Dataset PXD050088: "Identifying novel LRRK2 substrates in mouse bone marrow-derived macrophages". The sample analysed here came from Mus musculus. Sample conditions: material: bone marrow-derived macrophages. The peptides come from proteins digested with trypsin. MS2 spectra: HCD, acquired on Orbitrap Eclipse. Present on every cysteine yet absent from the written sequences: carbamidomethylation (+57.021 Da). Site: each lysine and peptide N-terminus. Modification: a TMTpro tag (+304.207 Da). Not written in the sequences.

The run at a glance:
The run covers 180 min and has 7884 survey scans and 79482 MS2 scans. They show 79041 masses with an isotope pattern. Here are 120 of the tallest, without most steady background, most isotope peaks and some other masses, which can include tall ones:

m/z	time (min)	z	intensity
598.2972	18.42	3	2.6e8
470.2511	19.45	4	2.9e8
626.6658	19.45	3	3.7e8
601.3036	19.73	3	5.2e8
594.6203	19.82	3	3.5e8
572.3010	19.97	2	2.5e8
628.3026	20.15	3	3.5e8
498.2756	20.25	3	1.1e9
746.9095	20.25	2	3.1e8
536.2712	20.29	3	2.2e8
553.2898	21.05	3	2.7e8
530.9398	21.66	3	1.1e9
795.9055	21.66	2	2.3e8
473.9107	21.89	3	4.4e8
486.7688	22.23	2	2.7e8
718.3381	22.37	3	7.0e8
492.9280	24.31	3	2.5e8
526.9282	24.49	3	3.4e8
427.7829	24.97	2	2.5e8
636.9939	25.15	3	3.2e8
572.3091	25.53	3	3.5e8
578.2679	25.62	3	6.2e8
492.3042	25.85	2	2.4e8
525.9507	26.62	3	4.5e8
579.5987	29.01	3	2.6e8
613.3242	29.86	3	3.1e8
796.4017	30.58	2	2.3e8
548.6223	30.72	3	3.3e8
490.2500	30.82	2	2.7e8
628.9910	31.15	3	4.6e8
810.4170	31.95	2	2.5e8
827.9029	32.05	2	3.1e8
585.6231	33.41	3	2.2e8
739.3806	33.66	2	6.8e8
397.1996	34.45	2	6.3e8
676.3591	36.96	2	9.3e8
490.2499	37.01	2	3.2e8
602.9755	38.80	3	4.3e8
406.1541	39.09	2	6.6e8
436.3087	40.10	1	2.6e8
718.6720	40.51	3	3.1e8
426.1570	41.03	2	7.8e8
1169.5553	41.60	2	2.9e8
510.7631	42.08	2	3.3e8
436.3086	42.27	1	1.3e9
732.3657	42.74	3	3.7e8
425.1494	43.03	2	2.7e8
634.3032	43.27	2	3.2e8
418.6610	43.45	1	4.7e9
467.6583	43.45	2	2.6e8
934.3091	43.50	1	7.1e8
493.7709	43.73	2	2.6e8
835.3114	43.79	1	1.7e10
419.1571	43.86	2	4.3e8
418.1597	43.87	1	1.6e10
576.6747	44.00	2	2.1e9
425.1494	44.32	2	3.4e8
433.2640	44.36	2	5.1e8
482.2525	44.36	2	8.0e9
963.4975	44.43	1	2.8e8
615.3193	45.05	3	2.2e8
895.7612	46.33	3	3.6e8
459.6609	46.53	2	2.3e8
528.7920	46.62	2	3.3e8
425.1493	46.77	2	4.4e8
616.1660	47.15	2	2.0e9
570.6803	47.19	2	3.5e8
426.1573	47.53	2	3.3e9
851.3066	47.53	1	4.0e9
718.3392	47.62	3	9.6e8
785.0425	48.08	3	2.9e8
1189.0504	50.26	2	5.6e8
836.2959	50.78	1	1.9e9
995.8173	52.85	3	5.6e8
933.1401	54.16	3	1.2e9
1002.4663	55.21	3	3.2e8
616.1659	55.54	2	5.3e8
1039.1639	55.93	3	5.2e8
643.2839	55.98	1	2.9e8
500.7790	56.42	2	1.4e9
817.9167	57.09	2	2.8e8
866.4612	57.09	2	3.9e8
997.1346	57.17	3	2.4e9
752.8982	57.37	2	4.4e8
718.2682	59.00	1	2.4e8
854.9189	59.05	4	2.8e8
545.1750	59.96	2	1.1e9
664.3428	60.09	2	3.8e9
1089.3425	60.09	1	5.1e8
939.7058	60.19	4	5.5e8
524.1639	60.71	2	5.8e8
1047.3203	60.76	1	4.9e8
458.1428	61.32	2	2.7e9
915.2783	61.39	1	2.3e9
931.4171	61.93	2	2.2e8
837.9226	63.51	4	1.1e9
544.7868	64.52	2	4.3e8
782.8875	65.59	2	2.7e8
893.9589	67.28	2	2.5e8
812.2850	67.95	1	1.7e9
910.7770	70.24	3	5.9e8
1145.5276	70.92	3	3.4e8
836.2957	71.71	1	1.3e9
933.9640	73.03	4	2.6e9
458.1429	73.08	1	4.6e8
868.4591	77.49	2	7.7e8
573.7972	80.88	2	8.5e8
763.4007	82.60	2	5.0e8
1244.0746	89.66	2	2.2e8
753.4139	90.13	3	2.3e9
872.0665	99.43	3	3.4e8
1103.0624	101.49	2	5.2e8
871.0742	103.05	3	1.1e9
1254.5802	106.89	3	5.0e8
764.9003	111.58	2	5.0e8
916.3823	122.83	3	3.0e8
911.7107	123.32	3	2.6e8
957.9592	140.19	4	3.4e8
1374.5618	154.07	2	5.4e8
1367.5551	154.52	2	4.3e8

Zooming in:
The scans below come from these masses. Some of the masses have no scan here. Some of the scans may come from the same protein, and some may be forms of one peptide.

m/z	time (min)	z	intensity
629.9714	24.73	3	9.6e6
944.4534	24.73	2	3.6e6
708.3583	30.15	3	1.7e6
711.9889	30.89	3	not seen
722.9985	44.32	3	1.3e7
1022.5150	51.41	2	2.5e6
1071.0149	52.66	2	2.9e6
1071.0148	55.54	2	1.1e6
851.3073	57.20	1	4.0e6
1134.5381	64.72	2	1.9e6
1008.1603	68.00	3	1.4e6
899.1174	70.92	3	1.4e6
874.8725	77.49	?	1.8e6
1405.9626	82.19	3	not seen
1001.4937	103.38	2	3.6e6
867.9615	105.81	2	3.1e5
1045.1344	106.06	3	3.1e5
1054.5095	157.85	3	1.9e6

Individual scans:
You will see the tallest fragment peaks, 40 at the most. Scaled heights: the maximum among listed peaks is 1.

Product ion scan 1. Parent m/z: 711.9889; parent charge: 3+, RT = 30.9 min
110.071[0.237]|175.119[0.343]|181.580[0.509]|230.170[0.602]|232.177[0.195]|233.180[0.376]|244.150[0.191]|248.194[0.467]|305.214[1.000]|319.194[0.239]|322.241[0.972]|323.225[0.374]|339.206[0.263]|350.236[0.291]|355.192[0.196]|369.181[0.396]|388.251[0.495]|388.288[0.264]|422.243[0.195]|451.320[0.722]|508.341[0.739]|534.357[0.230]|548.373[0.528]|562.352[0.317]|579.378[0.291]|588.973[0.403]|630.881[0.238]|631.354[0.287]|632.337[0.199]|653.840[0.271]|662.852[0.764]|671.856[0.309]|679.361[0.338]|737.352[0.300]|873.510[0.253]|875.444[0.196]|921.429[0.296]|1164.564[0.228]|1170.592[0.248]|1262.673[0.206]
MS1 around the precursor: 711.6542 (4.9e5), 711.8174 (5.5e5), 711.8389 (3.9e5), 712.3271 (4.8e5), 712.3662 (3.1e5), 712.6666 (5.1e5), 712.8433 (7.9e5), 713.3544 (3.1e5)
Candidate: unknown

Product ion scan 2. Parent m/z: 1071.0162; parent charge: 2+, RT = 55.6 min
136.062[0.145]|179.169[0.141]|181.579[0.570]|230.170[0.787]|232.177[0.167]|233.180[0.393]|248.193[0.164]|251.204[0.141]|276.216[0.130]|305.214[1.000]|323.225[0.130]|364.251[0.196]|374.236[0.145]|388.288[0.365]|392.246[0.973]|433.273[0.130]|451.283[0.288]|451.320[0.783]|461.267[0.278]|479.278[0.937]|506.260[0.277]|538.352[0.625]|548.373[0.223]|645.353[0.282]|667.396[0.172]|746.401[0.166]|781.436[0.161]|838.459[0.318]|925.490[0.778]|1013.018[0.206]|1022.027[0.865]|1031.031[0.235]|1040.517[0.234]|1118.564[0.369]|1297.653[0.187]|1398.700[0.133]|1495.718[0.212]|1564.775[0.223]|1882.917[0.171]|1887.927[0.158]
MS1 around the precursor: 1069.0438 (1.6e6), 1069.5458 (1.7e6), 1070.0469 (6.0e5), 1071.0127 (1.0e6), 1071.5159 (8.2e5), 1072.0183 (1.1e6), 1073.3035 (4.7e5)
Candidate: SSPS(ph)TGSLDSGNESK
Confidence in the match: 95%
From: Arf-GAP with coiled-coil, ANK repeat and PH domain-containing protein 2 (Acap2, Q6ZQK5)
Peak assignments: whole tag at 305.21, a1 at 364.25, b1 at 392.25, a2 at 451.28, y1 at 451.32, b2-H2O at 461.27, b2 at 479.28, y2 at 538.35, b4-H3PO4 at 645.35, y3 at 667.40, b5-H3PO4 at 746.40, y4 at 781.44, y5 at 838.46, y6 at 925.49, precursor-H3PO4²⁺ at 1022.03, y7 at 1040.52, b9-H3PO4 at 1118.56, y10 at 1297.65, y11 at 1398.70, y13-H3PO4 at 1564.78

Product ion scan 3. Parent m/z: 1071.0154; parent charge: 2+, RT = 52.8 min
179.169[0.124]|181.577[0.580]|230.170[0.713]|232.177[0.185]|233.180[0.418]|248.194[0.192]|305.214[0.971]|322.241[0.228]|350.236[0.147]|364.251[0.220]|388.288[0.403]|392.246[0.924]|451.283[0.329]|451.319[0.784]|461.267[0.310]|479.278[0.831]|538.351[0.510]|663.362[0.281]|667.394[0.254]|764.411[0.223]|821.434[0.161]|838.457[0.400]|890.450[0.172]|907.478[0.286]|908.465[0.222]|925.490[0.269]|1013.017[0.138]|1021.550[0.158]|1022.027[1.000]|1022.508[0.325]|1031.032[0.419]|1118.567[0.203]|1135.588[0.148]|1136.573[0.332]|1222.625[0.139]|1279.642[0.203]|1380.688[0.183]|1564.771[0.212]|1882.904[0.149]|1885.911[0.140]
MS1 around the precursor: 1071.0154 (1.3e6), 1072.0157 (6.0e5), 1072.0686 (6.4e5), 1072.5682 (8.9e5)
The same precursor as scan 2, but 3 min earlier. A modification may sit on another residue here, which would move the fragments between the two sites. Recurring here: scan 2's b1, b2, y1, y2, y3 and y5.
Candidate: SSPSTGSLDS(ph)GNESK
Confidence in the match: 99%
From: Arf-GAP with coiled-coil, ANK repeat and PH domain-containing protein 2 (Acap2, Q6ZQK5)
Peak assignments: whole tag at 305.21, a1 at 364.25, b1 at 392.25, a2 at 451.28, y1 at 451.32, b2-H2O at 461.27, b2 at 479.28, y2 at 538.35, b4 at 663.36, y3 at 667.39, b5 at 764.41, b6 at 821.43, y5 at 838.46, b7-H2O at 890.45, y6-H3PO4 at 907.48, b7 at 908.47, b8 at 1021.55, precursor-H3PO4²⁺ at 1022.03, y7-H3PO4 at 1022.51, b9-H2O at 1118.57, y8-H3PO4 at 1135.59, b9 at 1136.57, y9-H3PO4 at 1222.63, y10-H3PO4 at 1279.64, y11-H3PO4 at 1380.69, y13-H3PO4 at 1564.77

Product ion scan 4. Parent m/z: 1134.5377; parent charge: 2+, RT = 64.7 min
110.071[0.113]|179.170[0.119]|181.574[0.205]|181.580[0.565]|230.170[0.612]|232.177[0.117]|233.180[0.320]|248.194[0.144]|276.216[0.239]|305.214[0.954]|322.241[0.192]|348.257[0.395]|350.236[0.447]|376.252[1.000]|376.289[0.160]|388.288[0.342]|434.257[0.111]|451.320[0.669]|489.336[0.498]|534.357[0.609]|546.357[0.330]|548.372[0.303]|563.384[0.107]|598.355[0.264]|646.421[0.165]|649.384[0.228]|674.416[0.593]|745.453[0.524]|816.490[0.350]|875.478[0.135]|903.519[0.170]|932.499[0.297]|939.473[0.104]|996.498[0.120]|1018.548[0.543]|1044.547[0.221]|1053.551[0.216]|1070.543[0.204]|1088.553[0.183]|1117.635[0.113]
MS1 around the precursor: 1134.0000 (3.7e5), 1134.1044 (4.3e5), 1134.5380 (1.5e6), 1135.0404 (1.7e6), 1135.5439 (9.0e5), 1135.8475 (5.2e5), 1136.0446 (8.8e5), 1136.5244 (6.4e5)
Candidate: ALGQAASDSS(ph)GPEDM(ox)K
Confidence in the match: 55%
Next best: ALGQAASDS(ph)SGPEDM(ox)K [45%]
From: BOS complex subunit NOMO1 (Nomo1, Q6GQT9)
Peak assignments, assuming the first: whole tag at 305.21, a1 at 348.26, b1 at 376.25, y1 at 451.32, b2 at 489.34, y2-CH4SO at 534.36, b3 at 546.36, y2 at 598.36, a4 at 646.42, y3-CH4SO at 649.38, b4 at 674.42, b5 at 745.45, b6 at 816.49, y5-CH4SO at 875.48, b7 at 903.52, y6-CH4SO at 932.50, y5 at 939.47, y6 at 996.50, b8 at 1018.55, b9-NH3 at 1088.55

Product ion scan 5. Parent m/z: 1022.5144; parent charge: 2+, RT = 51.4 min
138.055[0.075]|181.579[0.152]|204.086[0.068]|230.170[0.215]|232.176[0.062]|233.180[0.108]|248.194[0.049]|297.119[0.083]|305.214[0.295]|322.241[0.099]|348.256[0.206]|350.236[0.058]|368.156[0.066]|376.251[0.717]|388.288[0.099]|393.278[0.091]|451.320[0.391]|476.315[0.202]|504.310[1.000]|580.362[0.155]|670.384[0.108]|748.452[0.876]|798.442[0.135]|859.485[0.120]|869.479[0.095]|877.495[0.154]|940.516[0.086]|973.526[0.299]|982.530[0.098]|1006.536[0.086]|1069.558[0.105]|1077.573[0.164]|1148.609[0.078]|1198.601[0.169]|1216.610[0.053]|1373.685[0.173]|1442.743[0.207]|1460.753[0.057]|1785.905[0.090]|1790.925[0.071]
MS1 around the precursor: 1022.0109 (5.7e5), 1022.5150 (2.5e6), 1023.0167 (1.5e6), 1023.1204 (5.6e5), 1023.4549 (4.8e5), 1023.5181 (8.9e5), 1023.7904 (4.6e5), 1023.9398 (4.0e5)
Candidate: AQPS(ph)QAAEEPAEK
Confidence in the match: 99%
From: Proteasome subunit alpha type-1 (Psma1, Q9R1P4)
Peak assignments: whole tag at 305.21, a1 at 348.26, b1 at 376.25, y1 at 451.32, a2 at 476.32, b2 at 504.31, y2 at 580.36, b4-H3PO4 at 670.38, y4 at 748.45, b5-H3PO4 at 798.44, y5-H2O at 859.49, b6-H3PO4 at 869.48, y5 at 877.50, b7-H3PO4 at 940.52, precursor-H3PO4²⁺ at 973.53, y6 at 1006.54, b8-H3PO4 at 1069.56, y7 at 1077.57, y8 at 1148.61, b9-H3PO4 at 1198.60, y11-H3PO4 at 1442.74

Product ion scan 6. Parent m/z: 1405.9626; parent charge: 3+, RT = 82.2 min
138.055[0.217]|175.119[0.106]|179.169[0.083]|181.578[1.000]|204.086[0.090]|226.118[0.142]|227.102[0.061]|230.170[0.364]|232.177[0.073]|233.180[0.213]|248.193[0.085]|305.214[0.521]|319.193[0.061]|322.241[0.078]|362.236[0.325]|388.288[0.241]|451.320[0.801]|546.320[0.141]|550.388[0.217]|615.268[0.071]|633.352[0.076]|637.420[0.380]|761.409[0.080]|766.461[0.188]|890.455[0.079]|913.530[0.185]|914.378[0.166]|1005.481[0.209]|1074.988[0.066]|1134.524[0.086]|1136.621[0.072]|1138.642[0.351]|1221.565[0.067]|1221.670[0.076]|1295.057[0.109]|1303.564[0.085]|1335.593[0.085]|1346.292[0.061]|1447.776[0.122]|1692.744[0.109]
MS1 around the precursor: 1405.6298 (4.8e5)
Candidate: GPSSQEDESGGLEDS(ph)PDRGACSTPEM(ox)PQFESVK picked at isotope +1
Confidence in the match: 45%
Next best: GPSSQEDESGGLEDSPDRGACST(ph)PEM(ox)PQFESVK picked at isotope +1 [35%]; GPSSQEDESGGLEDSPDRGACS(ph)TPEM(ox)PQFESVK picked at isotope +1 [15%]
From: Band 4.1-like protein 1 (Epb41l1, Q9Z2H5)
Peak assignments, assuming the first: int(PQ) at 226.12, int(PE) at 227.10, whole tag at 305.21, b1 at 362.24, y1 at 451.32, b3 at 546.32, y2 at 550.39, b4 at 633.35, y3 at 637.42, b5 at 761.41, y4 at 766.46, b6 at 890.46, y5 at 913.53, b7 at 1005.48, b8 at 1134.52, y7 at 1138.64, b9 at 1221.57, b23-H3PO4²⁺ at 1303.56, b11 at 1335.59, y10-CH4SO at 1447.78, b14 at 1692.74

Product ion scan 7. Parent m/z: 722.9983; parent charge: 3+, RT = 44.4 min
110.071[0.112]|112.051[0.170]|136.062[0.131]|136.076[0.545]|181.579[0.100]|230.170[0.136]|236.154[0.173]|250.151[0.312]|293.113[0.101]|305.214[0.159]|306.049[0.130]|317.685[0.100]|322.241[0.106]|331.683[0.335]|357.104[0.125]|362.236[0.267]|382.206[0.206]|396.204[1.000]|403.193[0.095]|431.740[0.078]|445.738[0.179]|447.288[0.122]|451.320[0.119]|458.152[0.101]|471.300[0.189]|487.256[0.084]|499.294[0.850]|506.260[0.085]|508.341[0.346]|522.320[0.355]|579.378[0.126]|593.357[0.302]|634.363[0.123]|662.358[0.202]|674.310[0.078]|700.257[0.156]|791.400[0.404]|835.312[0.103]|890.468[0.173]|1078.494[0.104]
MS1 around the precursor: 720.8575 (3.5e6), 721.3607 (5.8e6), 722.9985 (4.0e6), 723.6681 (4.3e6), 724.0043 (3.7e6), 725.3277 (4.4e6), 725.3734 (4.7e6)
Candidate: GPSSQEDESGGLEDSPDR picked at isotope +1
Confidence in the match: 40%
From: Band 4.1-like protein 1 (Epb41l1, Q9Z2H5), if the peptide is right
Peak assignments: whole tag at 305.21, b1 at 362.24, b6 at 890.47

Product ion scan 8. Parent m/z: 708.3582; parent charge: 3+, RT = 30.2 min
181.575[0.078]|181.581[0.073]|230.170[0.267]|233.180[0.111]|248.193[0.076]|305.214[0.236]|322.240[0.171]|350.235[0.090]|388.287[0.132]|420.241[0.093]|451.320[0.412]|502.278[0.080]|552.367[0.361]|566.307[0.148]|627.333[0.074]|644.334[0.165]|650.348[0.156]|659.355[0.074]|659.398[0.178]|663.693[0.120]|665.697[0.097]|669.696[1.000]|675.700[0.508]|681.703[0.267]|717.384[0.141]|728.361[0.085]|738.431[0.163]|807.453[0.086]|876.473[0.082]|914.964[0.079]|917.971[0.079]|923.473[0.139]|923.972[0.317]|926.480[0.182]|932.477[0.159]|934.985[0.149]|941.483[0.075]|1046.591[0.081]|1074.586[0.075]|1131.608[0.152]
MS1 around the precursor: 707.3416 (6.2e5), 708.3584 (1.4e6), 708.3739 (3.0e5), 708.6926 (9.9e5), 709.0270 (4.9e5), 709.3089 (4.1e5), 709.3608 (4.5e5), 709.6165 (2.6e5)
Candidate: DRGTPATAGSS(ph)GETK
Confidence in the match: 90%
Next best: DRGTPATAGS(ph)SGETK [10%]
From: Replication factor C subunit 4 (Rfc4, Q99J62)
Peak assignments, assuming the first: whole tag at 305.21, b1 at 420.24, y1 at 451.32, b7²⁺ at 502.28, y2 at 552.37, b9²⁺ at 566.31, b11-H3PO4²⁺ at 644.33, precursor-H3PO4³⁺ at 675.70, b4-NH3 at 717.38, y4 at 738.43, y5-H3PO4 at 807.45, a8 at 1046.59, b8 at 1074.59, b9 at 1131.61

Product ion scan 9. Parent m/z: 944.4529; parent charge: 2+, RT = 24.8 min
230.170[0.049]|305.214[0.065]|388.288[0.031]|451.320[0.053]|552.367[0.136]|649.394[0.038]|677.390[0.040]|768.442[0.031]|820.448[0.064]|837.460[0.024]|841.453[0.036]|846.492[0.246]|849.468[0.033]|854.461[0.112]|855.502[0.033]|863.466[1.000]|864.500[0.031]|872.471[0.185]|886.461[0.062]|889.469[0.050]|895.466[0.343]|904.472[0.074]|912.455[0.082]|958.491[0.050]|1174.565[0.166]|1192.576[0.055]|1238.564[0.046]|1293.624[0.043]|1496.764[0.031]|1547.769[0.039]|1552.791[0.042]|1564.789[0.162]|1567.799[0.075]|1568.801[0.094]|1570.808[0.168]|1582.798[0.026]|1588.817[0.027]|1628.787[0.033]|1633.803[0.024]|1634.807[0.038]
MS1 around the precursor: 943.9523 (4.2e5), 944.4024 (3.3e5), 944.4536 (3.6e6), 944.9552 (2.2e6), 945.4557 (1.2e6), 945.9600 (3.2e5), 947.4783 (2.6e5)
Candidate: SERM(ox)ES(ph)TDTK
Confidence in the match: 95%
From: YTH domain-containing protein 1 (Ythdc1, E9Q5K9)
Peak assignments: whole tag at 305.21, y1 at 451.32, y2 at 552.37, a3 at 649.39, b3 at 677.39, y4 at 768.44, y5-H3PO4 at 837.46, b5-CH4SO at 889.47, precursor-H3PO4²⁺ at 895.47, precursor-CH4SO²⁺ at 912.46, b8-H3PO4 at 1238.56

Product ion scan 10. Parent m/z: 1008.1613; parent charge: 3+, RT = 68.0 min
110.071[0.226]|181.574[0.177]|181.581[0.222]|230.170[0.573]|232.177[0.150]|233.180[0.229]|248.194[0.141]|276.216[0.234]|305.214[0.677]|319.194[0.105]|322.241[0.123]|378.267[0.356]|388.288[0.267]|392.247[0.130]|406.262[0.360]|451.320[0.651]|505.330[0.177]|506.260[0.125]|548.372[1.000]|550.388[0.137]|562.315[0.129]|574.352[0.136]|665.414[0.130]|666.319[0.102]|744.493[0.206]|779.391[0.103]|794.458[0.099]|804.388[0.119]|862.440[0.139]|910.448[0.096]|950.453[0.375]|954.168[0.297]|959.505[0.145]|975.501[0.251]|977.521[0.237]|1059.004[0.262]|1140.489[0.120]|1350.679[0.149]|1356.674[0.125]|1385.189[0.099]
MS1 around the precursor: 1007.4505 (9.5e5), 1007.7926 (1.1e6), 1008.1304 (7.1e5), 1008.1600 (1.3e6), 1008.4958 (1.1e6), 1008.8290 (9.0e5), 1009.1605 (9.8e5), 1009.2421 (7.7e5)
Candidate: TVS(ph)TSSQPEENVDRANDM(ox)LPK
Confidence in the match: 65%
Next best: TVSTS(ph)SQPEENVDRANDM(ox)LPK [10%]; TVST(ph)SSQPEENVDRANDM(ox)LPK [10%]; TVSTSS(ph)QPEENVDRANDM(ox)LPK [5%]
From: Tyrosine-protein kinase ABL2 (Abl2, Q4JIM5)
Peak assignments, assuming the first: whole tag at 305.21, a1 at 378.27, b1 at 406.26, y1 at 451.32, b2 at 505.33, y2 at 548.37, b3-H3PO4 at 574.35, y4-CH4SO at 744.49, precursor-H3PO4³⁺ at 975.50, b7-H3PO4 at 977.52, b17-H3PO4²⁺ at 1059.00

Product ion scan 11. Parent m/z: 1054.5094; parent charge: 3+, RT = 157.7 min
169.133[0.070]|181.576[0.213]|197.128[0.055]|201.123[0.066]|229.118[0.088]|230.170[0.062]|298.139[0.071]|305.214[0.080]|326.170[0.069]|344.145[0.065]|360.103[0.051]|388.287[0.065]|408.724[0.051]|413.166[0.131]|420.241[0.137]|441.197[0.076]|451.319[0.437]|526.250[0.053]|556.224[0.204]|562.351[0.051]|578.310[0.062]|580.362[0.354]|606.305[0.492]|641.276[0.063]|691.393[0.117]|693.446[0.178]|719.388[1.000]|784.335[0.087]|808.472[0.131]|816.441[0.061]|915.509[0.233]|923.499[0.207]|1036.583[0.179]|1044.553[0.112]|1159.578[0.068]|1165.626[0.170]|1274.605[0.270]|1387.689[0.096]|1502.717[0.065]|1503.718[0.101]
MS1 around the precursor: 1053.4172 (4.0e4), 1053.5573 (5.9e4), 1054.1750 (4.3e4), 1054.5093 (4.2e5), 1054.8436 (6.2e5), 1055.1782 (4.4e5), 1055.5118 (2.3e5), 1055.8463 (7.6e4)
Candidate: DGELPVEDDIDLS(ph)DVELDDLEK
Confidence in the match: 99%
From: Protein disulfide-isomerase A6 (Pdia6, Q922R8)
Peak assignments: int(PV-CO) at 169.13, int(PV) at 197.13, int(VE-CO) at 201.12, int(VE) at 229.12, whole tag at 305.21, int(PVE) at 326.17, int(VED) at 344.15, int(EDD) at 360.10, b1 at 420.24, int(PVED) at 441.20, y1 at 451.32, int(PVEDD) at 556.22, y2-H2O at 562.35, a3 at 578.31, y2 at 580.36, b3 at 606.31, a4 at 691.39, y3 at 693.45, b4 at 719.39, y4 at 808.47, b5 at 816.44, b6 at 915.51, y5 at 923.50, y6 at 1036.58, b7 at 1044.55, b8 at 1159.58, y7 at 1165.63, b9 at 1274.61, b10 at 1387.69, b11 at 1502.72, b11 M+1 at 1503.72

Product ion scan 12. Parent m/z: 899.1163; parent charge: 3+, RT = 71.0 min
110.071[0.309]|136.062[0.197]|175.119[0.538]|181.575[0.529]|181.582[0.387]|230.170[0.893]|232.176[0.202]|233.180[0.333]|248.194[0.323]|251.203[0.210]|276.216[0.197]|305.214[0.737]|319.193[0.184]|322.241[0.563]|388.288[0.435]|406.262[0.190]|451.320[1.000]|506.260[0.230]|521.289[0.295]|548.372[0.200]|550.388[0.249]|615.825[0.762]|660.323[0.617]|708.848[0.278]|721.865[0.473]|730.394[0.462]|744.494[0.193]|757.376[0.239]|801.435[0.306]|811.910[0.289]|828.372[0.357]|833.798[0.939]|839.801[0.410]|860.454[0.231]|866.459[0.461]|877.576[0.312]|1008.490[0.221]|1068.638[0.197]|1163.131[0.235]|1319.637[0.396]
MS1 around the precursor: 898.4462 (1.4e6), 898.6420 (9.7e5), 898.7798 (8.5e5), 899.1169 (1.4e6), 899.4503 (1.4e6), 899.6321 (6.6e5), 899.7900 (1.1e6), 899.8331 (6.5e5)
Candidate: AKS(ph)PT(ph)PDGSERIGLEVDR
Confidence in the match: 90%
From: YTH domain-containing protein 1 (Ythdc1, E9Q5K9)
Peak assignments: y1 at 175.12, whole tag at 305.21, y11²⁺ at 615.83, y13²⁺ at 721.87, y7 at 801.44, y15-H3PO4²⁺ at 811.91, precursor-H3PO4³⁺ at 866.46, b3-H3PO4 at 877.58

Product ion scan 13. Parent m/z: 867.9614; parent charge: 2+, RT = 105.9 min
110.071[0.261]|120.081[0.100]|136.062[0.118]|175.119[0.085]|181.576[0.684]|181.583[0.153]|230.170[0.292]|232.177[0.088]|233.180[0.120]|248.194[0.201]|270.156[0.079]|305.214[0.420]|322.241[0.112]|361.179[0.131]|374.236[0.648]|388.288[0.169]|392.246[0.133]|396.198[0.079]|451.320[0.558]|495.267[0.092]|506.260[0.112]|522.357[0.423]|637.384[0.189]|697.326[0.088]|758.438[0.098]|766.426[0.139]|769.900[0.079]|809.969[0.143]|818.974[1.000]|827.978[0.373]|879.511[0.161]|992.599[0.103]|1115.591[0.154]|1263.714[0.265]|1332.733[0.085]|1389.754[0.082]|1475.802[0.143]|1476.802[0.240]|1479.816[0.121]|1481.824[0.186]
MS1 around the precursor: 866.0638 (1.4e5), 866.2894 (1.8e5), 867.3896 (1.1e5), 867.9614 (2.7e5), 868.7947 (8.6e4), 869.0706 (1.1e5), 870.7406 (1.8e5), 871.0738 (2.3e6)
Candidate: S(ph)PSSLLEDAK
Confidence in the match: 90%
From: Tyrosine-protein kinase ABL2 (Abl2, Q4JIM5)
Peak assignments: whole tag at 305.21, y1 at 451.32, y2 at 522.36, y3 at 637.38, b5-H3PO4 at 758.44, y4 at 766.43, precursor-H3PO4²⁺ at 818.97, y5 at 879.51, y6 at 992.60, b8-H3PO4 at 1115.59, y9 at 1263.71

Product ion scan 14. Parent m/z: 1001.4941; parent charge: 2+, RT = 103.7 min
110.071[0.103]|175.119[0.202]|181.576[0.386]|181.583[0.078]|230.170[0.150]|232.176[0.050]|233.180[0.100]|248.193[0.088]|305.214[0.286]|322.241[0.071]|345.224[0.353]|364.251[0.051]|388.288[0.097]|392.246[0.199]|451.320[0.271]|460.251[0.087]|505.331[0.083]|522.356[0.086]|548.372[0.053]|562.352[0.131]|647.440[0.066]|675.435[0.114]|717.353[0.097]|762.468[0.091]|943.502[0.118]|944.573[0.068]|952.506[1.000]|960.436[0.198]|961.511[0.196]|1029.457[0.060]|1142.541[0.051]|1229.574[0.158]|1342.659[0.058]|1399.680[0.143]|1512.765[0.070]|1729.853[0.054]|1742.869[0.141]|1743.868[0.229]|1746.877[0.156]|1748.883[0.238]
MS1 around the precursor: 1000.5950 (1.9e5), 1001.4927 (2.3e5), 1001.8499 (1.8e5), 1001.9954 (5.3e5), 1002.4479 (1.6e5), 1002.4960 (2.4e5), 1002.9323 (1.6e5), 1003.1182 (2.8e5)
Candidate: SLGLSLS(ph)GGEQEDAVR
Confidence in the match: 99%
From: N-acetyl-D-glucosamine kinase (Nagk, Q9QZ08)
Peak assignments: y1 at 175.12, whole tag at 305.21, y3 at 345.22, a1 at 364.25, b1 at 392.25, y4 at 460.25, b2 at 505.33, b3 at 562.35, a4 at 647.44, b4 at 675.44, y6 at 717.35, b5 at 762.47, b7-H3PO4 at 944.57, precursor-H3PO4²⁺ at 952.51, y9 at 960.44, y10-H3PO4 at 1029.46, y11-H3PO4 at 1142.54, y12-H3PO4 at 1229.57, y13-H3PO4 at 1342.66, y14-H3PO4 at 1399.68, y15-H3PO4 at 1512.77

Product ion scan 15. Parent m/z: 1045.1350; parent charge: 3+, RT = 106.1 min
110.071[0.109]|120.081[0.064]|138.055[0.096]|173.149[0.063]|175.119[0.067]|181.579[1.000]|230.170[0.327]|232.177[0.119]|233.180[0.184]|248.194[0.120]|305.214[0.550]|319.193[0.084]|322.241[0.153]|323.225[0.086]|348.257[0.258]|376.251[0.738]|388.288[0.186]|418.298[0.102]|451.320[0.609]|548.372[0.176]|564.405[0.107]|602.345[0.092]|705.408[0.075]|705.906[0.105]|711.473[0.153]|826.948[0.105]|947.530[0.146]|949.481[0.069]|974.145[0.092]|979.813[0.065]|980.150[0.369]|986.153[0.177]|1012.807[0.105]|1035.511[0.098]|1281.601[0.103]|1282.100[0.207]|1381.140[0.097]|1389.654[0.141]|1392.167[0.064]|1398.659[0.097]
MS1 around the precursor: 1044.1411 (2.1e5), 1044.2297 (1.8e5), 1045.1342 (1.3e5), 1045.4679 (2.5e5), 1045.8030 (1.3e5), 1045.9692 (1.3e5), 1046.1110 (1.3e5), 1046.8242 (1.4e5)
Candidate: APES(ph)DT(ph)GDEDQDQERDAVFLK
Confidence in the match: 90%
From: a variant or close relative of Band 4.1-like protein 1 (Epb41l1, Q9Z2H5)
Peak assignments: imm F at 120.08, whole tag at 305.21, a1 at 348.26, b1 at 376.25, y1 at 451.32, y2 at 564.41, b3 at 602.35, y9²⁺ at 705.41, y9²⁺ M+1 at 705.91, y3 at 711.47, y11²⁺ at 826.95

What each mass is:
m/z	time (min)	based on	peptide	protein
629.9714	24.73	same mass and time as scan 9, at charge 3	SERM(ox)ES(ph)TDTK	Ythdc1
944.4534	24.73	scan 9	SERM(ox)ES(ph)TDTK	Ythdc1
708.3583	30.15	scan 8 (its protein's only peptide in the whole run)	DRGTPATAGSS(ph)GETK (site uncertain)	Rfc4 (rests on one peptide)
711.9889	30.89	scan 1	unlabelled	-
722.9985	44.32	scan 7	GPSSQEDESGGLEDSPDR picked at isotope +1 (only a guess)	Epb41l1, if the peptide is right
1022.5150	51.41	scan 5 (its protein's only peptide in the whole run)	AQPS(ph)QAAEEPAEK	Psma1 (rests on one peptide)
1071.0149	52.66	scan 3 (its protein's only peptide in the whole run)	SSPSTGSLDS(ph)GNESK	Acap2 (rests on one peptide)
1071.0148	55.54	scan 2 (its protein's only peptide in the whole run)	SSPS(ph)TGSLDSGNESK	Acap2 (rests on one peptide)
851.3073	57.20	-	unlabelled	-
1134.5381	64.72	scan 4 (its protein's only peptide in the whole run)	ALGQAASDSS(ph)GPEDM(ox)K (site uncertain)	Nomo1 (rests on one peptide)
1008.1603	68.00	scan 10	TVS(ph)TSSQPEENVDRANDM(ox)LPK (site uncertain)	Abl2
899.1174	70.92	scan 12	AKS(ph)PT(ph)PDGSERIGLEVDR	Ythdc1
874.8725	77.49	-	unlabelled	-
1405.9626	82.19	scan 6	GPSSQEDESGGLEDS(ph)PDRGACSTPEM(ox)PQFESVK picked at isotope +1 (site uncertain)	Epb41l1
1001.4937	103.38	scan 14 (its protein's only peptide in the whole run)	SLGLSLS(ph)GGEQEDAVR	Nagk (rests on one peptide)
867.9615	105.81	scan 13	S(ph)PSSLLEDAK	Abl2
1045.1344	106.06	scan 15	APES(ph)DT(ph)GDEDQDQERDAVFLK	a variant or close relative of Epb41l1
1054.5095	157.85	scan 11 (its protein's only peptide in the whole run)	DGELPVEDDIDLS(ph)DVELDDLEK	Pdia6 (rests on one peptide)

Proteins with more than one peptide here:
- Scans 6 and 15: 2 peptides of Band 4.1-like protein 1 (Epb41l1, Q9Z2H5) or of its close relatives. Scan 7 may belong here too.
- Scans 9 and 12: 2 peptides of YTH domain-containing protein 1 (Ythdc1, E9Q5K9). These scans cover residues 49-58 and 144-161 of its 736 residues.
- Scans 10 and 13: 2 peptides of Tyrosine-protein kinase ABL2 (Abl2, Q4JIM5). These scans cover residues 632-641 and 817-837 of its 1182 residues.